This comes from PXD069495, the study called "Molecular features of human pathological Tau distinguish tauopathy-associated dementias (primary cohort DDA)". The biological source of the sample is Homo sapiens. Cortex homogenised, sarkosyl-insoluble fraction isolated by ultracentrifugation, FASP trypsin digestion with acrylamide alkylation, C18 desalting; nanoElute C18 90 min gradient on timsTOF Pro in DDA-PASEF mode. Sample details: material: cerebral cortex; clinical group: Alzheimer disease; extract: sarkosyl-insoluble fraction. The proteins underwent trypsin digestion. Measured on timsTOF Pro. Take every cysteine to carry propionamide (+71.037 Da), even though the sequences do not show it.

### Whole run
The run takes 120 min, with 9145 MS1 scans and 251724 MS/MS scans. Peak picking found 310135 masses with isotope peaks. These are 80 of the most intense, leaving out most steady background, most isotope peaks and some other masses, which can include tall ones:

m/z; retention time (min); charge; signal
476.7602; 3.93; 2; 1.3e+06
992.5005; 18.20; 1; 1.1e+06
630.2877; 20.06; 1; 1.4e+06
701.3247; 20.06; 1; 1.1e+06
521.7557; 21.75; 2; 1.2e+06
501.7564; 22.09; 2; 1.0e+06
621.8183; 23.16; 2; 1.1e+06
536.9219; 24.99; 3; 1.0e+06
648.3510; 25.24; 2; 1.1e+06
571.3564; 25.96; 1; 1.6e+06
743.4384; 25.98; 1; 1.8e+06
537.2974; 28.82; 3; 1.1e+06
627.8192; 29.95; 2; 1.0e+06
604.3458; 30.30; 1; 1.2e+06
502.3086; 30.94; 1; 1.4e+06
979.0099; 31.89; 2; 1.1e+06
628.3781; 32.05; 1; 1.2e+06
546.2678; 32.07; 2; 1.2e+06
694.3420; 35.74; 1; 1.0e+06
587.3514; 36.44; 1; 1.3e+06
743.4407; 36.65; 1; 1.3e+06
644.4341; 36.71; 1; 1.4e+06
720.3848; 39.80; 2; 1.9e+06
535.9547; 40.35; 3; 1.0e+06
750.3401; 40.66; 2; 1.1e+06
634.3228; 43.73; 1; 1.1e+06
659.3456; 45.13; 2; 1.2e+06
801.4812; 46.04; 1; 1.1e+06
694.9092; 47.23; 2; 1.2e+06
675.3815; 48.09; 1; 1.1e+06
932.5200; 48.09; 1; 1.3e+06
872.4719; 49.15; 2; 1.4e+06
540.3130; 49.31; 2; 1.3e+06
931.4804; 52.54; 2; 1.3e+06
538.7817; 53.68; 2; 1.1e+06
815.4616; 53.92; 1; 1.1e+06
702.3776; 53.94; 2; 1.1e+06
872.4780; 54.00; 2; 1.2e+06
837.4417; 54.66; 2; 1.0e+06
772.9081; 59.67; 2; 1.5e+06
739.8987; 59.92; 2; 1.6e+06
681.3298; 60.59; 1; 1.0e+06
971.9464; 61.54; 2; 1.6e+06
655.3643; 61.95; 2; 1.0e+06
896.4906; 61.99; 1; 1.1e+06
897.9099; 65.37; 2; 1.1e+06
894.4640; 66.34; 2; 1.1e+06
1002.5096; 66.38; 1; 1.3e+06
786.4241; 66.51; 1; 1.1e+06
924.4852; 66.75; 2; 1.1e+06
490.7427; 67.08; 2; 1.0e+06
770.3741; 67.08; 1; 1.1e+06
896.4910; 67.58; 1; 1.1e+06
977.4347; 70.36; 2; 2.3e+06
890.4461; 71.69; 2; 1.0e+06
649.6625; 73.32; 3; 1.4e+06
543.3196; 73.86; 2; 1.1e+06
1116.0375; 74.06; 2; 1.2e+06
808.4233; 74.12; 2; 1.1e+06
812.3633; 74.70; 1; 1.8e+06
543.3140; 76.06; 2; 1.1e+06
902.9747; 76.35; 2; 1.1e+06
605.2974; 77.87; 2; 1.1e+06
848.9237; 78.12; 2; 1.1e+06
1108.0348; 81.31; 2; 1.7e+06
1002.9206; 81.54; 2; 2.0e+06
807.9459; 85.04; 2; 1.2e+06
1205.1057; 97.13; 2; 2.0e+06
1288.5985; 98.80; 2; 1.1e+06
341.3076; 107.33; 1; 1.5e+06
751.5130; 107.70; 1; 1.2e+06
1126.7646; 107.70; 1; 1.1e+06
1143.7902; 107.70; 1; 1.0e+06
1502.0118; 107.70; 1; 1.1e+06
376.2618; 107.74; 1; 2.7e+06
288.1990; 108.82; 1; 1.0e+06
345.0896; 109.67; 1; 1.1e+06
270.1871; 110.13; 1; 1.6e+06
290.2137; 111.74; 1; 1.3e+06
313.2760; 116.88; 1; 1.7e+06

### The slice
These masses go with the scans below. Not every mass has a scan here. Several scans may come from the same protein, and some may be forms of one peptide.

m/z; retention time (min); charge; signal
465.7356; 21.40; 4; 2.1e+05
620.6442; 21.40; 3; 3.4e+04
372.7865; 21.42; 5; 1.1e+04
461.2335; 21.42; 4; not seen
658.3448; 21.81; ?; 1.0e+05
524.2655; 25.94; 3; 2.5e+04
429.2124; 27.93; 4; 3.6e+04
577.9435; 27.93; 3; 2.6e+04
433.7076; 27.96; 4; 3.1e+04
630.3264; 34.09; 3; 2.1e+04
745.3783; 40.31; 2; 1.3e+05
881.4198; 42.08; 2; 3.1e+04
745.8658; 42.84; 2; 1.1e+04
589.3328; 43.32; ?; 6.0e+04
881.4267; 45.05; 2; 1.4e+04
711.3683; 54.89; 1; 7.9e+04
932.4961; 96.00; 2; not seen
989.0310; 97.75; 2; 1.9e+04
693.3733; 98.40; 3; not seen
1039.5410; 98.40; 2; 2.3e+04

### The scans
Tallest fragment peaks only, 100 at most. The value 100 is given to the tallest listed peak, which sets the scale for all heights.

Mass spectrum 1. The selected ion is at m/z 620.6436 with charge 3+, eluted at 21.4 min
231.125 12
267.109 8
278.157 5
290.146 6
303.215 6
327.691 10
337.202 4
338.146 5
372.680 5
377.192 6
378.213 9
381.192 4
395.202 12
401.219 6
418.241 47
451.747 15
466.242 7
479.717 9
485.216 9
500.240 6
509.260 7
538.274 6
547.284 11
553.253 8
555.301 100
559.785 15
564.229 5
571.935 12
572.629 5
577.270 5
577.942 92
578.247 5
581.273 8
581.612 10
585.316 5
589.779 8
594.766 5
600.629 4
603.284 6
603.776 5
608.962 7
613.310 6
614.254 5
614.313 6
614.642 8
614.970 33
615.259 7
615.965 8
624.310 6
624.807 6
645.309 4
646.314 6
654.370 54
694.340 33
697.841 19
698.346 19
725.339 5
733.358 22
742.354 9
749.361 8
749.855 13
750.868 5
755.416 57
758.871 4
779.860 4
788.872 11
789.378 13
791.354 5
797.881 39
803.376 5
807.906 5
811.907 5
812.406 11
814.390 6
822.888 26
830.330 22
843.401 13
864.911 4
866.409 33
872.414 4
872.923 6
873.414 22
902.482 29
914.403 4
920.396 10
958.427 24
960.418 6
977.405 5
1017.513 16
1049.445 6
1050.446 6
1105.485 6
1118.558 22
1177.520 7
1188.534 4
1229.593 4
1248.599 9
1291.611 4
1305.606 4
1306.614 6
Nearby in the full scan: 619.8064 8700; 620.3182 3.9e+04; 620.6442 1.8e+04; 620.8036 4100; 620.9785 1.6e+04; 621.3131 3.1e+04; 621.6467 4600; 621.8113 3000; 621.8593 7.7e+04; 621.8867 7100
Fragment annotation: 290.146 (y2 +DR), 418.241 (y3 +K), 555.301 (y4 +H), 278.157 (y4²⁺), 654.370 (y5 +V), 327.691 (y5²⁺), 755.416 (y6 +T), 378.213 (y6²⁺), 902.482 (y7 +F), 451.747 (y7²⁺), 1017.513 (y8 +D), 509.260 (y8²⁺), 1118.558 (y9 +T), 559.785 (y9²⁺), 624.310 (y10²⁺ +E), 697.841 (y11²⁺ +F), 733.358 (y12²⁺ +A), 797.881 (y13²⁺ +E), 866.409 (y14²⁺ +H), 577.942 (y14³⁺), 395.202 (b3 +KHE), 466.242 (b4 +A), 613.310 (b5 +F), 742.354 (b6 +E), 843.401 (b7 +T), 958.427 (b8 +D), 479.717 (b8²⁺), 1105.485 (b9 +F), 553.253 (b9²⁺), 603.776 (b10²⁺ +T), 1305.606 (b11 +V), 401.219 (y3-NH3), 538.274 (y4-NH3), 1229.593 (y10-H2O), 788.872 (y13-H2O²⁺), 377.192 (b3-H2O), 1188.534 (b10-H2O), 594.766 (b10-H2O²⁺), 585.316 (a5), 614.642 (p-H2O³⁺), 614.970 (p-NH3³⁺), 267.109 (int. HE), 338.146 (int. HEA), 381.192 (int. HKD), 485.216 (int. HEAF), 624.807 (y10²⁺ M+1), 698.346 (y11²⁺ M+1), 789.378 (y13-H2O²⁺ M+1), 1306.614 (b11 M+1)
Peptide: KHEAFETDFTVHKDR (firm)
Likely also present: ITEQPLKEEEDEDRK, 3+, precursor 620.31. Ions: 303.215 (y2), 547.284 (y4), 791.354 (y6), 920.396 (y7), 1049.445 (y8)

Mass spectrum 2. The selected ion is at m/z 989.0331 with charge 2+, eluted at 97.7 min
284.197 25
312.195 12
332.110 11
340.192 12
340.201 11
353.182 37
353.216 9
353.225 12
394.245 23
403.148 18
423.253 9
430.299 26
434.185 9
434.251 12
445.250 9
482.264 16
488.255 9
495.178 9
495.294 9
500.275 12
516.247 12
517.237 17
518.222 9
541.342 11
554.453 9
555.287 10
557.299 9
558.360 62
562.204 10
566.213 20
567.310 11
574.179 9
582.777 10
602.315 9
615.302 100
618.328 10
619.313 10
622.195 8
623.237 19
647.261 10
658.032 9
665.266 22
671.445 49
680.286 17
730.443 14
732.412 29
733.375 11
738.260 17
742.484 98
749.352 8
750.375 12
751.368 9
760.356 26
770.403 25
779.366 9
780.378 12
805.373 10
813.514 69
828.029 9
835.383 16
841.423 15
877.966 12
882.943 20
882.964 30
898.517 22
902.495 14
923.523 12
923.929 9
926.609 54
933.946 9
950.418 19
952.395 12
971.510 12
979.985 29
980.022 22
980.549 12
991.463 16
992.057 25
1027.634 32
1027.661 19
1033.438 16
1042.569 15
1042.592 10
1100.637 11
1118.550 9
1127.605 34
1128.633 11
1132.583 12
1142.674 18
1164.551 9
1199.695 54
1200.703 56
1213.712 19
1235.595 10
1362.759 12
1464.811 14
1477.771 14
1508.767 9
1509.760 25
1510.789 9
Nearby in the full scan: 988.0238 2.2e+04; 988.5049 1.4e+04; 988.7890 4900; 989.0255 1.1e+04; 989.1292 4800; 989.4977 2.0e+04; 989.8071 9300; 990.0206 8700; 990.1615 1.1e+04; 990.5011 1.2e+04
Fragment annotation: 430.299 (y4), 558.360 (y5 +Q), 671.445 (y6 +I), 742.484 (y7 +A), 813.514 (y8 +A), 926.609 (y9 +L), 1027.661 (y10 +T), 1142.674 (y11 +D), 1199.695 (y12 +G), 1362.759 (y13 +Y), 1477.771 (y14 +D), 882.964 (y17²⁺ +ASE), 284.197 (b3 +LVA), 500.275 (b5 +SE), 615.302 (b6 +D), 835.383 (b8 +YG), 950.418 (b9 +D), 1164.551 (b11 +TL), 1235.595 (b12 +A), 541.342 (y5-NH3), 353.216 (b4-H2O), 482.264 (b5-H2O), 760.356 (b7-H2O), 1033.438 (b10-H2O), 980.022 (p-H2O²⁺), 332.110 (int. SED), 403.148 (int. ASED), 1200.703 (y12 M+1)
Peptide: LVASEDYGDTLAAIQGLLK (firm)

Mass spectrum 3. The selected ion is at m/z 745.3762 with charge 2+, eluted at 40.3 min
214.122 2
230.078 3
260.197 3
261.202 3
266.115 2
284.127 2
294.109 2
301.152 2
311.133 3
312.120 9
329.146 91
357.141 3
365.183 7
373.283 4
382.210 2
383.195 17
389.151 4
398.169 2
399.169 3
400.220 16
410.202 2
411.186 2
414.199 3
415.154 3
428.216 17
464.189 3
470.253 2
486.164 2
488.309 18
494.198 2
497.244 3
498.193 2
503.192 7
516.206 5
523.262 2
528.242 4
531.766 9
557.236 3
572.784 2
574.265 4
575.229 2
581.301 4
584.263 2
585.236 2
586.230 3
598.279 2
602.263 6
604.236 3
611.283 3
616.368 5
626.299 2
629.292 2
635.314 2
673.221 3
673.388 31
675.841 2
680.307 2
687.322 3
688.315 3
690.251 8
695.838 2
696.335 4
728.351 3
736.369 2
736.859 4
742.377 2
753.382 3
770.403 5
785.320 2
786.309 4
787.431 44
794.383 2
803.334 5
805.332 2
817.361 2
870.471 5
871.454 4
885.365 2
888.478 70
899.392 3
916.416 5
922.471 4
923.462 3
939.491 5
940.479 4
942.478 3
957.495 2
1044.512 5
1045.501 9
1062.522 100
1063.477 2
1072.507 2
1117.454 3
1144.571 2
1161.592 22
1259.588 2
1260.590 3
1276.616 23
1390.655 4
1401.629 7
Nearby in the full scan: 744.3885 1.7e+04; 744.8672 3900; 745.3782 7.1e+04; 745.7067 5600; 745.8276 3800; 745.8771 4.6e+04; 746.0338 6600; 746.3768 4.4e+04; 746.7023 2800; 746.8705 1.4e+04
Fragment annotation: 260.197 (y2 +IK), 373.283 (y3 +L), 488.309 (y4 +D), 616.368 (y5 +Q), 673.388 (y6 +G), 787.431 (y7 +N), 888.478 (y8 +T), 1062.522 (y9 +C), 531.766 (y9²⁺), 1161.592 (y10 +V), 581.301 (y10²⁺), 1276.616 (y11 +D), 1390.655 (y12 +N), 695.838 (y12²⁺), 214.122 (b2 +VN), 329.146 (b3 +D), 428.216 (b4 +V), 602.263 (b5 +C), 817.361 (b7 +TN), 1117.454 (b10 +GQD), 770.403 (y7-NH3), 870.471 (y8-H2O), 871.454 (y8-NH3), 1044.512 (y9-H2O), 1045.501 (y9-NH3), 523.262 (y9-NH3²⁺), 1144.571 (y10-NH3), 572.784 (y10-NH3²⁺), 1259.588 (y11-NH3), 687.322 (y12-NH3²⁺), 311.133 (b3-H2O), 312.120 (b3-NH3), 410.202 (b4-H2O), 411.186 (b4-NH3), 585.236 (b5-NH3), 301.152 (a3), 400.220 (a4), 574.265 (a5), 736.369 (p-H2O²⁺), 736.859 (p-NH3²⁺), 230.078 (int. ND), 389.151 (int. DVC), 414.199 (int. GQDL), 503.192 (int. NDVC), 696.335 (y12²⁺ M+1), 1260.590 (y11-NH3 M+1)
Peptide: VNDVCTNGQDLIK (firm)

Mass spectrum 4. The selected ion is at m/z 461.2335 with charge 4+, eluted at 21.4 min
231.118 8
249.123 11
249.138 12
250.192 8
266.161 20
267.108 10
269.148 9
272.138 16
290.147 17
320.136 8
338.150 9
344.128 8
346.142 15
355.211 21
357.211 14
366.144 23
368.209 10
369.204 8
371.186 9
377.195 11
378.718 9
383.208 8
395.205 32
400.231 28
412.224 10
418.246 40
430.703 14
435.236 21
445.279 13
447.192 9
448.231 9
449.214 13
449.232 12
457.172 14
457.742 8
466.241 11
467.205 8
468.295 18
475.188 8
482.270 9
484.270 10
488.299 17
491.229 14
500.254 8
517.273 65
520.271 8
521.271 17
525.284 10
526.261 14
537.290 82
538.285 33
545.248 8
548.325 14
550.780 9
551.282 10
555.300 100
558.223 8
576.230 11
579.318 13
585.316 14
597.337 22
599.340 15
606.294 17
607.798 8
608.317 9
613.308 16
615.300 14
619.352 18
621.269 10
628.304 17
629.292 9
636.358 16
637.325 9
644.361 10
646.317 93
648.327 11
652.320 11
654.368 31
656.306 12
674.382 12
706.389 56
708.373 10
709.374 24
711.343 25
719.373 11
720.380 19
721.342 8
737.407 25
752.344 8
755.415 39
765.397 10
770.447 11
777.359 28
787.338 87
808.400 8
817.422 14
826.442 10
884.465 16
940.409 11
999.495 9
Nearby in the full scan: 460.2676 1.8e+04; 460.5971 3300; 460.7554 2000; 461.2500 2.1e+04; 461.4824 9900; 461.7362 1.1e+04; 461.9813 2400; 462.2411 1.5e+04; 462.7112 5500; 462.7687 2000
Fragment annotation: none made
Peptide: unassigned

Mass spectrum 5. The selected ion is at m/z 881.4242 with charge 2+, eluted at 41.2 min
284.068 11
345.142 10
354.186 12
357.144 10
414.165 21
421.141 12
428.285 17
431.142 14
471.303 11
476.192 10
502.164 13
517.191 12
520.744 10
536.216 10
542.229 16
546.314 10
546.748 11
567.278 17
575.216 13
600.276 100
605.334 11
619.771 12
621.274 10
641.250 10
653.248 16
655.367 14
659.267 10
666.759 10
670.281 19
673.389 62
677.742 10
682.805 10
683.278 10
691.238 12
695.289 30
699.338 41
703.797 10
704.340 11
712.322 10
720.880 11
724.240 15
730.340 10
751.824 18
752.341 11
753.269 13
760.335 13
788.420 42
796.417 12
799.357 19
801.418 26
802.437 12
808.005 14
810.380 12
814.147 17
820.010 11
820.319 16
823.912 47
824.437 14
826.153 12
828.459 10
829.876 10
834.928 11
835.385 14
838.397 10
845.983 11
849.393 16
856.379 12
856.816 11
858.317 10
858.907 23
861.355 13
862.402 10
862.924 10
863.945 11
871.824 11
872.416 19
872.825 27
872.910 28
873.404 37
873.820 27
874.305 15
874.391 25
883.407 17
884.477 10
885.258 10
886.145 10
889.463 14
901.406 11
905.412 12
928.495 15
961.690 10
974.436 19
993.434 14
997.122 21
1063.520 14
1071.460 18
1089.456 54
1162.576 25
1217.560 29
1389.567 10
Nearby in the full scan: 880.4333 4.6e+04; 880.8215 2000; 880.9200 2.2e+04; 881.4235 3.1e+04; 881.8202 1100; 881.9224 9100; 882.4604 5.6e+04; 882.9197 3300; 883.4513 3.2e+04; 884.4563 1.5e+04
Relative to scan 3, this peptide measures about 272.10 Da heavier. Shared peaks include scan 3's y6. Moved by the same mass: scan 3's b7 to 1089.456 (b9 here), b10 to 1389.567 (b12 here).
Fragment annotation: 673.389 (y6), 788.420 (y7 +N[Deamidated]), 889.463 (y8 +T), 1063.520 (y9 +C), 1162.576 (y10 +V), 823.912 (y14²⁺), 600.276 (b5), 699.338 (b6 +V), 974.436 (b8 +CT), 1089.456 (b9 +N[Deamidated]), 1389.567 (b12 +GQD), 695.289 (b12²⁺), 751.824 (b13²⁺ +L), 655.367 (y6-H2O), 1071.460 (b9-H2O), 799.357 (b14-H2O²⁺), 872.416 (p-H2O²⁺), 872.910 (p-NH3²⁺), 873.404 (p-NH3²⁺ M+1)
Peptide: DRVNDVCTN[Deamidated]GQDLIK (firm)

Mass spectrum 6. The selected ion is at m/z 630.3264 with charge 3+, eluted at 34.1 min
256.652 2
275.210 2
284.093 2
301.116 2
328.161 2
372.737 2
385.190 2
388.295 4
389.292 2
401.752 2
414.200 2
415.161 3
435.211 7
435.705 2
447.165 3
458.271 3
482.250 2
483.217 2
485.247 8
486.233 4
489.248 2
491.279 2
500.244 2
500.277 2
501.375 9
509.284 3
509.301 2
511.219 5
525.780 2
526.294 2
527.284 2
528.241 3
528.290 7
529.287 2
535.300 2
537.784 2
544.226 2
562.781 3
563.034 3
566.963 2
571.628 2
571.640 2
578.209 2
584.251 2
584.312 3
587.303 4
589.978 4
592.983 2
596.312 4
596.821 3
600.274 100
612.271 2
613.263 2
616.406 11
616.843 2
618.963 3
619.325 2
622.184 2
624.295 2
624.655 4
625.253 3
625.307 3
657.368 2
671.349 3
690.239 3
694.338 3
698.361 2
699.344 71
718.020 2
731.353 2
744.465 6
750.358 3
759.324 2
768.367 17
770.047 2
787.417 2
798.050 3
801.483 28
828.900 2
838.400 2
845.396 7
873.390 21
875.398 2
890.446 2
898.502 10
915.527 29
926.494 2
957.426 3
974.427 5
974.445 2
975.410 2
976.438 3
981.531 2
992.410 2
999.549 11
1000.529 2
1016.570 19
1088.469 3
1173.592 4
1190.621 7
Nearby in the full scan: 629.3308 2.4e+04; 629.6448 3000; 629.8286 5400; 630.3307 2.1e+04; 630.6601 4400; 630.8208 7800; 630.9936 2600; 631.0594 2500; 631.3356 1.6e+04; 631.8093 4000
Compared with scan 5, the neutral mass is about 127.12 Da heavier. Shared peaks include scan 5's b5, b6 and b8. Moved by the same mass: scan 5's y7 to 915.527 (y8 here), y8 to 1016.570 (y9 here), y9 to 1190.621 (y10 here).
Fragment annotation: 275.210 (y2 +KK), 388.295 (y3 +I), 501.375 (y4 +L), 616.406 (y5 +D), 744.465 (y6 +Q), 372.737 (y6²⁺), 801.483 (y7 +G), 915.527 (y8 +N), 458.271 (y8²⁺), 1016.570 (y9 +T), 1190.621 (y10 +C), 485.247 (b4), 600.274 (b5 +D), 699.344 (b6 +V), 873.390 (b7 +C), 974.427 (b8 +T), 1088.469 (b9 +N), 898.502 (y8-NH3), 999.549 (y9-NH3), 500.277 (y9-NH3²⁺), 1173.592 (y10-NH3), 587.303 (y10-NH3²⁺), 694.338 (y12-NH3²⁺), 957.426 (b8-NH3), 671.349 (a6), 845.396 (a7), 624.655 (p-NH3³⁺), 301.116 (int. GQD), 414.200 (int. GQDL), 415.161 (int. NGQD), 447.165 (int. CTNG)
Peptide: DRVNDVCTNGQDLIKK (firm)

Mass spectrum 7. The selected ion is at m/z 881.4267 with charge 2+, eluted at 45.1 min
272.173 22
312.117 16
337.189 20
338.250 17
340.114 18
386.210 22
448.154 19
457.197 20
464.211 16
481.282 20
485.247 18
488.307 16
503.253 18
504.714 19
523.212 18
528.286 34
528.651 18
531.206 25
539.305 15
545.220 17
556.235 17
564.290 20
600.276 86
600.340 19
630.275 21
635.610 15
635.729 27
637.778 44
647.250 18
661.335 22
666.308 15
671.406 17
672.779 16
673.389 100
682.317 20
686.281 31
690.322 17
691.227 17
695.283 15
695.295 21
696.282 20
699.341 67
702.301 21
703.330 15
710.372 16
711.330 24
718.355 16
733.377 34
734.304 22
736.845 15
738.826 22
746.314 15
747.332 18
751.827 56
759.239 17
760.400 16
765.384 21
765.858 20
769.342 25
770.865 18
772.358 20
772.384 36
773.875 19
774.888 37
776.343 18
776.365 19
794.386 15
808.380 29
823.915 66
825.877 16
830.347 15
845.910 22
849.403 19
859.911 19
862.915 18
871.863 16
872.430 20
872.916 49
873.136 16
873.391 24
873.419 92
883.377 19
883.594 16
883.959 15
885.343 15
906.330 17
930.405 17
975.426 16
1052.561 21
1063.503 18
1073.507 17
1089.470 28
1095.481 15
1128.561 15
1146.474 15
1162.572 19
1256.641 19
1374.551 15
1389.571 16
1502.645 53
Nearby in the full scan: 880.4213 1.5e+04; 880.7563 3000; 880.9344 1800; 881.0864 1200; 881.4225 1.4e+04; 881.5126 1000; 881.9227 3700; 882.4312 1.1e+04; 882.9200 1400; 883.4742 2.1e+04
Same precursor as scan 5, but 4 min later. Shared peaks include that scan's b9, b12, b12²⁺, b13²⁺, y6, y9, y10 and y14²⁺.
Fragment annotation: 488.307 (y4), 673.389 (y6 +GQ), 1063.503 (y9 +CTN[Deamidated]), 1162.572 (y10 +V), 823.915 (y14²⁺), 485.247 (b4), 600.276 (b5 +D), 699.341 (b6 +V), 873.391 (b7 +C), 1089.470 (b9 +TN[Deamidated]), 1146.474 (b10 +G), 637.778 (b11²⁺ +Q), 1389.571 (b12 +D), 695.283 (b12²⁺), 1502.645 (b13 +L), 751.827 (b13²⁺), 808.380 (b14²⁺ +I), 736.845 (y13-H2O²⁺), 682.317 (b6-NH3), 686.281 (b12-H2O²⁺), 872.430 (p-H2O²⁺), 872.916 (p-NH3²⁺), 873.419 (p-NH3²⁺ M+1)
Peptide: DRVNDVCTN[Deamidated]GQDLIK (good)

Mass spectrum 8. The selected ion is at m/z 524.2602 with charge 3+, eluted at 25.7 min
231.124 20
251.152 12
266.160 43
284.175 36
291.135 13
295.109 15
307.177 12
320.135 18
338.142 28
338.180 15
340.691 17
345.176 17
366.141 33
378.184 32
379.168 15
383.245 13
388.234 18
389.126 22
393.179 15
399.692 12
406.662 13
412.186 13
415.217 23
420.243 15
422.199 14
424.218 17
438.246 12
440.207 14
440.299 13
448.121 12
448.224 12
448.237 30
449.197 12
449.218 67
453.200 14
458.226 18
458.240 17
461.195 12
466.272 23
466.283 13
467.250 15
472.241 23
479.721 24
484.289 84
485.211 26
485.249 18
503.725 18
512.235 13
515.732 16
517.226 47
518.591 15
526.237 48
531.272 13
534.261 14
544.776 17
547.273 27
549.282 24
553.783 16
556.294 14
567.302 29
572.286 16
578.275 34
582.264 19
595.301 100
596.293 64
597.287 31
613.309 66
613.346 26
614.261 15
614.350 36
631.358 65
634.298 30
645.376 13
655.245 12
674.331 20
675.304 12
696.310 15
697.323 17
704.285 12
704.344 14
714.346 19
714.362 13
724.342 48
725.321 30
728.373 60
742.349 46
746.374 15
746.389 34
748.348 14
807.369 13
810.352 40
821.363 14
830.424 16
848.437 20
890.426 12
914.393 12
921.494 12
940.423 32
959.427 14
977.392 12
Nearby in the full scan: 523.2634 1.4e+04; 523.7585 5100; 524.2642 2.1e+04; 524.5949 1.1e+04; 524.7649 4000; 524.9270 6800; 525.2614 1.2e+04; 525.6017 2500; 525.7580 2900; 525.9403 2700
Fragment annotation: 284.175 (y2 +HK), 383.245 (y3 +V), 484.289 (y4 +T), 631.358 (y5 +F), 728.373 (y6 +D[Dehydrated]), 415.217 (y7²⁺ +T), 266.160 (b2 +KH), 613.309 (b5 +EAF), 742.349 (b6 +E), 422.199 (b7²⁺ +T), 940.423 (b8 +D[Dehydrated]), 466.272 (y4-H2O), 613.346 (y5-H2O), 307.177 (y5-H2O²⁺), 378.184 (b3-NH3), 448.224 (b4-H2O), 449.218 (b4-NH3), 595.301 (b5-H2O), 596.293 (b5-NH3), 724.342 (b6-H2O), 725.321 (b6-NH3), 714.362 (a6), 518.591 (p-NH3³⁺), 485.249 (int. FTVH)
Peptide: KHEAFETD[Dehydrated]FTVHK (tentative) / KHEAFET[Dehydrated]DFTVHK (speculative) / KHEAFE[Dehydrated]TDFTVHK (speculative)
Localization is not certain.

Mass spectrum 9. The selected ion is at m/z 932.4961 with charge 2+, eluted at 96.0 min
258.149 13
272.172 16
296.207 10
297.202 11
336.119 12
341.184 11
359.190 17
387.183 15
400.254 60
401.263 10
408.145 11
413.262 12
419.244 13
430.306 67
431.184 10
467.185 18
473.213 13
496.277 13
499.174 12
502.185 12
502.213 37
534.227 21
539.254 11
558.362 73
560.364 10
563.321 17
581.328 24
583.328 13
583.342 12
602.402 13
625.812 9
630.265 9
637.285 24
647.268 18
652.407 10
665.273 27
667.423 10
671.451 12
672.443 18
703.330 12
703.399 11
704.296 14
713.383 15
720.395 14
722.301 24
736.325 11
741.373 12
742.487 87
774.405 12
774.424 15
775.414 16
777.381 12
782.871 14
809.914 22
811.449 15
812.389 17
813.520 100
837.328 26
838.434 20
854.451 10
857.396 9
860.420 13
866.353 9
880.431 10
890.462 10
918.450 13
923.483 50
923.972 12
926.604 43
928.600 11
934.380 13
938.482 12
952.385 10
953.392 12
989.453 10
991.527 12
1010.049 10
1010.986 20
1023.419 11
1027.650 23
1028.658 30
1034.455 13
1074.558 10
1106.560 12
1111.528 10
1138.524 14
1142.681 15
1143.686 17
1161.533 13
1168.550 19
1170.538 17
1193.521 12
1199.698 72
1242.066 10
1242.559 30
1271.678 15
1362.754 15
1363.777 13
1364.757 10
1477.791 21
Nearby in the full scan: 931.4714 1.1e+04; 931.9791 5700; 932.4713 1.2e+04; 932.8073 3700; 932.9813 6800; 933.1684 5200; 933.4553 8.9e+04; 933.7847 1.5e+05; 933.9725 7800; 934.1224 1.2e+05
Compared with scan 2, the neutral mass is about 113.07 Da lighter. Recurring here: that scan's y7, y8, y9, y10, y11, y12, y13 and y14. Moved by the same mass: scan 2's b8 to 722.301 (b7 here), b9 to 837.328 (b8 here).
Fragment annotation: 430.306 (y4), 558.362 (y5 +Q), 671.451 (y6 +I), 742.487 (y7 +A), 813.520 (y8 +A), 926.604 (y9 +L), 1027.650 (y10 +T), 1142.681 (y11 +D), 1199.698 (y12 +G), 1362.754 (y13 +Y), 1477.791 (y14 +D), 258.149 (b3 +VAS), 387.183 (b4 +E), 502.213 (b5 +D), 665.273 (b6 +Y), 722.301 (b7 +G), 837.328 (b8 +D), 1193.521 (b12), 563.321 (y11-NH3²⁺), 838.434 (y16-H2O²⁺), 647.268 (b6-H2O), 704.296 (b7-H2O), 359.190 (a4), 637.285 (a6), 923.483 (p-H2O²⁺), 923.972 (p-NH3²⁺), 336.119 (int. DYG), 1028.658 (y10 M+1), 1143.686 (y11 M+1)
Peptide: VASEDYGDTLAAIQGLLK (firm)

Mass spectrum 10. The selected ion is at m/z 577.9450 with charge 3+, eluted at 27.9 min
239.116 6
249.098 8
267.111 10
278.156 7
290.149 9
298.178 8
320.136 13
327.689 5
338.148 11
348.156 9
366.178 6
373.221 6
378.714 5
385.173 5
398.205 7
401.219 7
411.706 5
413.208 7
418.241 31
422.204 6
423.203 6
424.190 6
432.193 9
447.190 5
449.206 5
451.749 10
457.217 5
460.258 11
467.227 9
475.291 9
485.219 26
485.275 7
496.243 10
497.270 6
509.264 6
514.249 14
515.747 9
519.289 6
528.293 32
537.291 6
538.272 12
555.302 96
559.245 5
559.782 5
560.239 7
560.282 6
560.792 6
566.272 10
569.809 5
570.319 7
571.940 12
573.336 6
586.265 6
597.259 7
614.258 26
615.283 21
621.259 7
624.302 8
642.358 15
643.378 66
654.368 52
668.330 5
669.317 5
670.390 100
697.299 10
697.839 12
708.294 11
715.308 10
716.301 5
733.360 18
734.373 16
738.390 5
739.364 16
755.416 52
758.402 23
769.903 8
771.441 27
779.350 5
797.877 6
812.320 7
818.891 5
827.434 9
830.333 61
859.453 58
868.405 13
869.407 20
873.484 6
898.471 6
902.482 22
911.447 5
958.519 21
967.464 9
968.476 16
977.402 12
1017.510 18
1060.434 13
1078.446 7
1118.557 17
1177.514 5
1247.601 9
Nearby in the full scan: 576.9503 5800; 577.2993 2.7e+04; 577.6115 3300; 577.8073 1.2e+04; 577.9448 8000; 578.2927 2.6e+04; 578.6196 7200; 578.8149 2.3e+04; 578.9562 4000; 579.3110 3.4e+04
Relative to scan 1, this peptide measures about 128.10 Da lighter. Recurring here: that scan's y8, y8²⁺, y9, y9²⁺, y10²⁺, y11²⁺, y12²⁺ and y13²⁺. Moved by the same mass: scan 1's b3 to 267.111 (b2 here), b4 to 338.148 (b3 here), b5 to 485.219 (b4 here), b6 to 614.258 (b5 here), b7 to 715.308 (b6 here).
Fragment annotation: 290.149 (y2 +DR), 418.241 (y3 +K), 555.302 (y4 +H), 278.156 (y4²⁺), 654.368 (y5 +V), 327.689 (y5²⁺), 755.416 (y6 +T), 902.482 (y7 +F), 451.749 (y7²⁺), 1017.510 (y8 +D), 509.264 (y8²⁺), 1118.557 (y9 +T), 559.782 (y9²⁺), 1247.601 (y10 +E), 624.302 (y10²⁺), 697.839 (y11²⁺ +F), 733.360 (y12²⁺ +A), 797.877 (y13²⁺ +E), 267.111 (b2 +HE), 338.148 (b3 +A), 485.219 (b4 +F), 614.258 (b5 +E), 715.308 (b6 +T), 830.333 (b7 +D), 977.402 (b8 +F), 1078.446 (b9 +T), 1177.514 (b10 +V), 779.350 (b13²⁺ +HKD), 401.219 (y3-NH3), 537.291 (y4-H2O), 538.272 (y4-NH3), 738.390 (y6-NH3), 249.098 (b2-H2O), 320.136 (b3-H2O), 697.299 (b6-H2O), 812.320 (b7-H2O), 1060.434 (b9-H2O), 239.116 (a2), 457.217 (a4), 586.265 (a5), 571.940 (p-H2O³⁺), 348.156 (int. EAF), 449.206 (int. AFET), 560.282 (y9²⁺ M+1)
Peptide: HEAFETDFTVHKDR (firm)
Likely also present: TPVTDPATGAVK, 2+, precursor 578.82. Ions: 298.178 (b3), 475.291 (y5), 514.249 (b5), 643.378 (y7), 758.402 (y8), 859.453 (y9), 911.447 (b10), 958.519 (y10)

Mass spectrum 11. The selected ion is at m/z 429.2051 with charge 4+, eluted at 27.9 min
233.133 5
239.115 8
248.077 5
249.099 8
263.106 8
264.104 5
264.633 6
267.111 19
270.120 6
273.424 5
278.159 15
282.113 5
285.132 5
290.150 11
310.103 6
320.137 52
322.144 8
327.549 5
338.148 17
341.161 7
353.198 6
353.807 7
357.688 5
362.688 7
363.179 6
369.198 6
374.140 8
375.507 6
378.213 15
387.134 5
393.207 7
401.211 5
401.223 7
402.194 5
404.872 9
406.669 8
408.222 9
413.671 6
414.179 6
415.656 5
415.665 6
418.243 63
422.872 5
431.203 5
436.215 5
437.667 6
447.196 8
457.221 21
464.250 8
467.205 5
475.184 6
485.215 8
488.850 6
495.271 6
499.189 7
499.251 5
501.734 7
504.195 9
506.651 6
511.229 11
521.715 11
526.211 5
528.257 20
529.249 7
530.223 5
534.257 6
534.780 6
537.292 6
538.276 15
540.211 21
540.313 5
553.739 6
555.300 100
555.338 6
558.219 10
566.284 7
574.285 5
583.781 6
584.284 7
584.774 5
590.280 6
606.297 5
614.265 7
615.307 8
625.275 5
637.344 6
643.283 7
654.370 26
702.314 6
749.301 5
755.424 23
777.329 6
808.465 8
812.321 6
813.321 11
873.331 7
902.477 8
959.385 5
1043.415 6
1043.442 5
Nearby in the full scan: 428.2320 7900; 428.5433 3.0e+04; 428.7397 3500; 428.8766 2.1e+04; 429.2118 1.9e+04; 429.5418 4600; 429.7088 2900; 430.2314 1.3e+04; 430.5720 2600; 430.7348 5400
Fragment annotation: 290.150 (y2 +DR), 418.243 (y3 +K), 555.300 (y4 +H), 654.370 (y5 +V), 755.424 (y6 +T), 378.213 (y6²⁺), 902.477 (y7 +F), 615.307 (y10²⁺ +ET[Dehydrated]D), 267.111 (b2 +HE), 338.148 (b3 +A), 485.215 (b4 +F), 614.265 (b5 +E), 812.321 (b7 +T[Dehydrated]D), 406.669 (b7²⁺), 959.385 (b8 +F), 401.211 (y3-NH3), 537.292 (y4-H2O), 538.276 (y4-NH3), 637.344 (y5-NH3), 606.297 (y10-H2O²⁺), 249.099 (b2-H2O), 320.137 (b3-H2O), 467.205 (b4-H2O), 521.715 (b9-H2O²⁺), 239.115 (a2), 457.221 (a4), 263.106 (int. DF), 475.184 (int. FET[Dehydrated]D)
Peptide: HEAFET[Dehydrated]DFTVHKDR (tentative) / HEAFETD[Dehydrated]FTVHKDR (speculative) / HEAFE[Dehydrated]TDFTVHKDR (speculative)
Localization is not certain.

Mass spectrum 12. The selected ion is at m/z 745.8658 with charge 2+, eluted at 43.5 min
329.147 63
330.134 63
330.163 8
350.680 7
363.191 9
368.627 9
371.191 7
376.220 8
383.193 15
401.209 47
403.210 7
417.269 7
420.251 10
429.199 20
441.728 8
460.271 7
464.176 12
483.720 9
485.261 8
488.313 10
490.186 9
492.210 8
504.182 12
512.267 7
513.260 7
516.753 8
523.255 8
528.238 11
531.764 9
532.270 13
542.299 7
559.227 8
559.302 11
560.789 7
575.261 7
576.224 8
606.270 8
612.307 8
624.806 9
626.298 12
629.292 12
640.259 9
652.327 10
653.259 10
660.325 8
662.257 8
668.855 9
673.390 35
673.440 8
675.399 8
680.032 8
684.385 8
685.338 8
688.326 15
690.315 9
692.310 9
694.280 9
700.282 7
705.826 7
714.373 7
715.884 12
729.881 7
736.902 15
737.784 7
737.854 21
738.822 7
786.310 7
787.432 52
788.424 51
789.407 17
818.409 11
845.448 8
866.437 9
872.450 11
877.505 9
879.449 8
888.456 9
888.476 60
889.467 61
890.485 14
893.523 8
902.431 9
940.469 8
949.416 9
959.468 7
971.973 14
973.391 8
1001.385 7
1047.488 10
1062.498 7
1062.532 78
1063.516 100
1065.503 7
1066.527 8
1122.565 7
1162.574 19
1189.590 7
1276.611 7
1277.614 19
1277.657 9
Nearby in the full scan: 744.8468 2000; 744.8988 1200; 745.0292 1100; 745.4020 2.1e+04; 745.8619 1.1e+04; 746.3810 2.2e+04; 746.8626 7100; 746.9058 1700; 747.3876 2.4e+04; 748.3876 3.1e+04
Relative to scan 3, this peptide measures about 0.98 Da heavier. The peaks in common include that scan's b3, y4 and y6. Shifted by that mass: scan 3's y7 to 788.424, y8 to 889.467, y9 to 1063.516, y10 to 1162.574, y11 to 1277.614.
Fragment annotation: 488.313 (y4), 673.390 (y6 +GQ), 788.424 (y7 +N[Deamidated]), 889.467 (y8 +T), 1063.516 (y9 +C), 1162.574 (y10 +V), 1277.614 (y11 +D), 329.147 (b3 +VND), 872.450 (y8-NH3), 523.255 (y9-H2O²⁺)
Peptide: VNDVCTN[Deamidated]GQDLIK (good)

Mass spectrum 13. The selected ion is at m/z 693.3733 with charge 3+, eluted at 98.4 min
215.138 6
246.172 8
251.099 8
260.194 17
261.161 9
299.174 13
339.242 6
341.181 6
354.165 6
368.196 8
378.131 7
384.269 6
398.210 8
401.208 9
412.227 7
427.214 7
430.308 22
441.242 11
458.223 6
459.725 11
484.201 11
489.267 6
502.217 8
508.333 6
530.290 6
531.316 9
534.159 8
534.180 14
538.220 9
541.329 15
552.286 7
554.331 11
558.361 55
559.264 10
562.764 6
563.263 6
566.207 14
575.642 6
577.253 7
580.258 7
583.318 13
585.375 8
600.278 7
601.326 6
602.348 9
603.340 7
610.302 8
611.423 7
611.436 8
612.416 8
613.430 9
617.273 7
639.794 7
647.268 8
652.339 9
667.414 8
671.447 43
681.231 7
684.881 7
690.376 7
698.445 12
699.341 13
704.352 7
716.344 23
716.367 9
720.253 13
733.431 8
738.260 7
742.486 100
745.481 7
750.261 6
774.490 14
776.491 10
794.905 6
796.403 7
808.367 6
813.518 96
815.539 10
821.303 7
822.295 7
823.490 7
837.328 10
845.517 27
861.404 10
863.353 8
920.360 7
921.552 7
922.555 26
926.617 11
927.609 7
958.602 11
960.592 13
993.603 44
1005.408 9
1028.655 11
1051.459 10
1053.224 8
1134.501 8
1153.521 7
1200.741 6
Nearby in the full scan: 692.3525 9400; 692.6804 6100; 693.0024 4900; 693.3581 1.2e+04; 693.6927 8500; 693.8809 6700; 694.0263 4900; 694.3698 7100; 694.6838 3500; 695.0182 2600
Against scan 2, the neutral mass is about 101.05 Da heavier. The peaks in common include that scan's y4, y5, y6, y7, y8 and y9. Shifted by that mass: that scan's b5 to 601.326 (b6 here), b6 to 716.344 (b7 here), b9 to 1051.459 (b10 here).
Fragment annotation: 260.194 (y2 +LK), 430.308 (y4 +GL), 558.361 (y5 +Q), 671.447 (y6 +I), 742.486 (y7 +A), 813.518 (y8 +A), 926.617 (y9 +L), 215.138 (b2 +TL), 601.326 (b6), 716.344 (b7 +D), 1051.459 (b10 +YGD), 541.329 (y5-NH3), 794.905 (y15-H2O²⁺), 583.318 (b6-H2O), 861.404 (b8-H2O), 1134.501 (b11-H2O), 299.174 (int. IQG)
Peptide: TLVASEDYGDTLAAIQGLLK (firm)

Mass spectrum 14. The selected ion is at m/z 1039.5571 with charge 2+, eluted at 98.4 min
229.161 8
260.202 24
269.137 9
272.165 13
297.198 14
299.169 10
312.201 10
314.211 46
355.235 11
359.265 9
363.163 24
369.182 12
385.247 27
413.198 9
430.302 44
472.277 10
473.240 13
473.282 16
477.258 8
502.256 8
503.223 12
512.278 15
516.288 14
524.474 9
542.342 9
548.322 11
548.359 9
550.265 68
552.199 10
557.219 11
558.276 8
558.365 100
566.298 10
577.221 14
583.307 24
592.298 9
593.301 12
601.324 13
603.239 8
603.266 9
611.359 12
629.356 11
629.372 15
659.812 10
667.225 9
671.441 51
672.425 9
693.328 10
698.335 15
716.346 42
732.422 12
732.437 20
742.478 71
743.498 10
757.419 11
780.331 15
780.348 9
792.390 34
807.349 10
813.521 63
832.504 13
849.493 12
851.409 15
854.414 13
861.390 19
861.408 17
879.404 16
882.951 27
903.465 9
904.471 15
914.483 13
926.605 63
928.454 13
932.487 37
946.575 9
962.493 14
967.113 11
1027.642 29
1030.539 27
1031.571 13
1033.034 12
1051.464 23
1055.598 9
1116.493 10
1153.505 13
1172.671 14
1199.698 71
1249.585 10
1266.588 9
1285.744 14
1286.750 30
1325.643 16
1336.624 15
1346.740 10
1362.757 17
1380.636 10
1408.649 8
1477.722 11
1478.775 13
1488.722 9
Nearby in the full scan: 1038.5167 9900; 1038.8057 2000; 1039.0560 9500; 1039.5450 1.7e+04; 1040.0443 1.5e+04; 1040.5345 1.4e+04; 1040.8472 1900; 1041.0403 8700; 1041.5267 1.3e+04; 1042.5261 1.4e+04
The same neutral mass as scan 13, in a different charge state and at about the same time. Recurring here: that scan's b7, b10, y4, y5, y6, y7, y8 and y9.
Fragment annotation: 430.302 (y4), 558.365 (y5 +Q), 671.441 (y6 +I), 742.478 (y7 +A), 813.521 (y8 +A), 926.605 (y9 +L), 1027.642 (y10 +T), 1199.698 (y12 +GD), 1362.757 (y13 +Y), 882.951 (y17²⁺), 932.487 (y18²⁺ +V), 314.211 (b3 +TLV), 385.247 (b4 +A), 472.277 (b5 +S), 601.324 (b6 +E), 716.346 (b7 +D), 879.404 (b8 +Y), 1051.464 (b10 +GD), 1336.624 (b13 +TLA), 583.307 (b6-H2O), 698.335 (b7-H2O), 861.390 (b8-H2O), 851.409 (a8), 1030.539 (p-H2O²⁺), 299.169 (int. IQG)
Peptide: TLVASEDYGDTLAAIQGLLK (firm)

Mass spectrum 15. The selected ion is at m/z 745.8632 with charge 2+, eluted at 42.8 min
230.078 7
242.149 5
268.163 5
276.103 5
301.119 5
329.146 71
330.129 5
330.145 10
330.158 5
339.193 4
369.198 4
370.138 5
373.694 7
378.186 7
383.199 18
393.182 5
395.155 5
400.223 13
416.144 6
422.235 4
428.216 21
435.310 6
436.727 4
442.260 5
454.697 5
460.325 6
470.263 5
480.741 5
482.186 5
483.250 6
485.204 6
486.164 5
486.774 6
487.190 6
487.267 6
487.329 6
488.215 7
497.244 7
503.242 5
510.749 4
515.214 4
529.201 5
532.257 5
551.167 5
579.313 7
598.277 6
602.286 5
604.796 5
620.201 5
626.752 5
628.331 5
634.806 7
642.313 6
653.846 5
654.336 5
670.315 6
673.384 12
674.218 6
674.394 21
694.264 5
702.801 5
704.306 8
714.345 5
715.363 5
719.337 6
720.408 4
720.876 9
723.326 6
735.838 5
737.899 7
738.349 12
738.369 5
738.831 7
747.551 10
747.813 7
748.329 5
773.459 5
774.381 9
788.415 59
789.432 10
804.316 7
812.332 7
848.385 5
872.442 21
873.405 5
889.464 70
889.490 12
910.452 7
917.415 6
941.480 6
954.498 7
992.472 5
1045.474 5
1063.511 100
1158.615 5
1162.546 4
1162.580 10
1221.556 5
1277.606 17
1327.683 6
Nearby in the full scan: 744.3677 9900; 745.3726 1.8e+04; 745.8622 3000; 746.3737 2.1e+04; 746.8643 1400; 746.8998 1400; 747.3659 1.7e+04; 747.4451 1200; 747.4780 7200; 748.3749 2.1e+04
Same precursor as scan 12. Recurring here: that scan's b3, y6, y7, y8, y9, y10 and y11.
Fragment annotation: 673.384 (y6), 788.415 (y7 +N[Deamidated]), 889.464 (y8 +T), 1063.511 (y9 +C), 532.257 (y9²⁺), 1162.580 (y10 +V), 1277.606 (y11 +D), 329.146 (b3 +VND), 428.216 (b4 +V), 872.442 (y8-NH3), 400.223 (a4), 230.078 (int. ND), 276.103 (int. CT), 416.144 (int. N[Deamidated]GQD), 470.263 (int. QDLI)
Peptide: VNDVCTN[Deamidated]GQDLIK (good)

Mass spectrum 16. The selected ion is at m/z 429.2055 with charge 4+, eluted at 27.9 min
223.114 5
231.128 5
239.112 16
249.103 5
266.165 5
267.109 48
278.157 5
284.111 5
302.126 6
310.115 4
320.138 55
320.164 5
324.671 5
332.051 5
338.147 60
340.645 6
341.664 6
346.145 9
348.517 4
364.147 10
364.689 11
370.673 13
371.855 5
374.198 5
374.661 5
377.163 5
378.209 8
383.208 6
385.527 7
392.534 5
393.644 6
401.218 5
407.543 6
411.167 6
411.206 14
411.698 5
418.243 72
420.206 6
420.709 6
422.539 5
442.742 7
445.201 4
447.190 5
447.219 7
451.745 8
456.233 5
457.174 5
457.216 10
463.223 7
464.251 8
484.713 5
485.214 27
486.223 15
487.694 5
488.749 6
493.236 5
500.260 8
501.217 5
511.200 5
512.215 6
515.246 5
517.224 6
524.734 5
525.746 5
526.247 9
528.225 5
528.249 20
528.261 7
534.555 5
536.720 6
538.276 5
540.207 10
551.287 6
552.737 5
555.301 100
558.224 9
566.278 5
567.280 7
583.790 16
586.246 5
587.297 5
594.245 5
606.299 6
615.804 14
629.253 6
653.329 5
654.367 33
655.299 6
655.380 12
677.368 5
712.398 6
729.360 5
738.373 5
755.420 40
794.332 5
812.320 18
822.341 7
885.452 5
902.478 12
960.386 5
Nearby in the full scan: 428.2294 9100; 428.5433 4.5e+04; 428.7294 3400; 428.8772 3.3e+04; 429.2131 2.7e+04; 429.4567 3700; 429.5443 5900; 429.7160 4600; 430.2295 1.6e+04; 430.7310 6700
Fragment annotation: 418.243 (y3 +KDR), 555.301 (y4 +H), 278.157 (y4²⁺), 654.367 (y5 +V), 755.420 (y6 +T), 378.209 (y6²⁺), 902.478 (y7 +F), 451.745 (y7²⁺), 500.260 (y8²⁺ +D[Dehydrated]), 526.247 (y13³⁺), 267.109 (b2 +HE), 338.147 (b3 +A), 485.214 (b4 +F), 812.320 (b7 +ETD[Dehydrated]), 401.218 (y3-NH3), 538.276 (y4-NH3), 885.452 (y7-NH3), 442.742 (y7-H2O²⁺), 606.299 (y10-H2O²⁺), 249.103 (b2-H2O), 320.138 (b3-H2O), 239.112 (a2), 457.216 (a4), 447.190 (int. TD[Dehydrated]FT)
Peptide: HEAFETD[Dehydrated]FTVHKDR (tentative) / HEAFET[Dehydrated]DFTVHKDR (speculative) / HEAFE[Dehydrated]TDFTVHKDR (speculative)
Localization is not certain.

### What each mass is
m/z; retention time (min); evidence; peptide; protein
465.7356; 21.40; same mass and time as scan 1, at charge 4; KHEAFETDFTVHKDR; SPTAN1
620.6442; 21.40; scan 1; KHEAFETDFTVHKDR; SPTAN1
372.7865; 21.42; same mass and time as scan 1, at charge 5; KHEAFETDFTVHKDR; SPTAN1
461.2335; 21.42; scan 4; unknown; -
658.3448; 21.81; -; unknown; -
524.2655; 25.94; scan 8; KHEAFETD[Dehydrated]FTVHK (only a guess); SPTAN1, if the peptide is right
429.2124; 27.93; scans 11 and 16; HEAFETD[Dehydrated]FTVHKDR (site uncertain); SPTAN1
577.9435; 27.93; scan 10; HEAFETDFTVHKDR; SPTAN1
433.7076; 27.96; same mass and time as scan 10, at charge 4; HEAFETDFTVHKDR; SPTAN1
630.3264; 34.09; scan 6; DRVNDVCTNGQDLIKK; SPTAN1
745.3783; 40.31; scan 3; VNDVCTNGQDLIK; SPTAN1
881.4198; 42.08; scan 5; DRVNDVCTN[Deamidated]GQDLIK; SPTAN1
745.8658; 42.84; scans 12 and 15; VNDVCTN[Deamidated]GQDLIK; SPTAN1
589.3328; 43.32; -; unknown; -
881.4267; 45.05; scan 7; DRVNDVCTN[Deamidated]GQDLIK; SPTAN1
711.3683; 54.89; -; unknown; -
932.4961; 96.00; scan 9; VASEDYGDTLAAIQGLLK; SPTAN1
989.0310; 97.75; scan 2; LVASEDYGDTLAAIQGLLK; SPTAN1
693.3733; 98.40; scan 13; TLVASEDYGDTLAAIQGLLK; SPTAN1
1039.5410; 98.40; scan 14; TLVASEDYGDTLAAIQGLLK; SPTAN1

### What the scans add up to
- Scans 1, 2, 3, 5, 6, 7, 9, 10, 11, 12, 13, 14, 15 and 16: 8 peptides of Spectrin alpha chain, non-erythrocytic 1 (SPTAN1, Q13813). These scans cover residues 1891-1939 of its 2472 residues. Scan 8 may belong here too.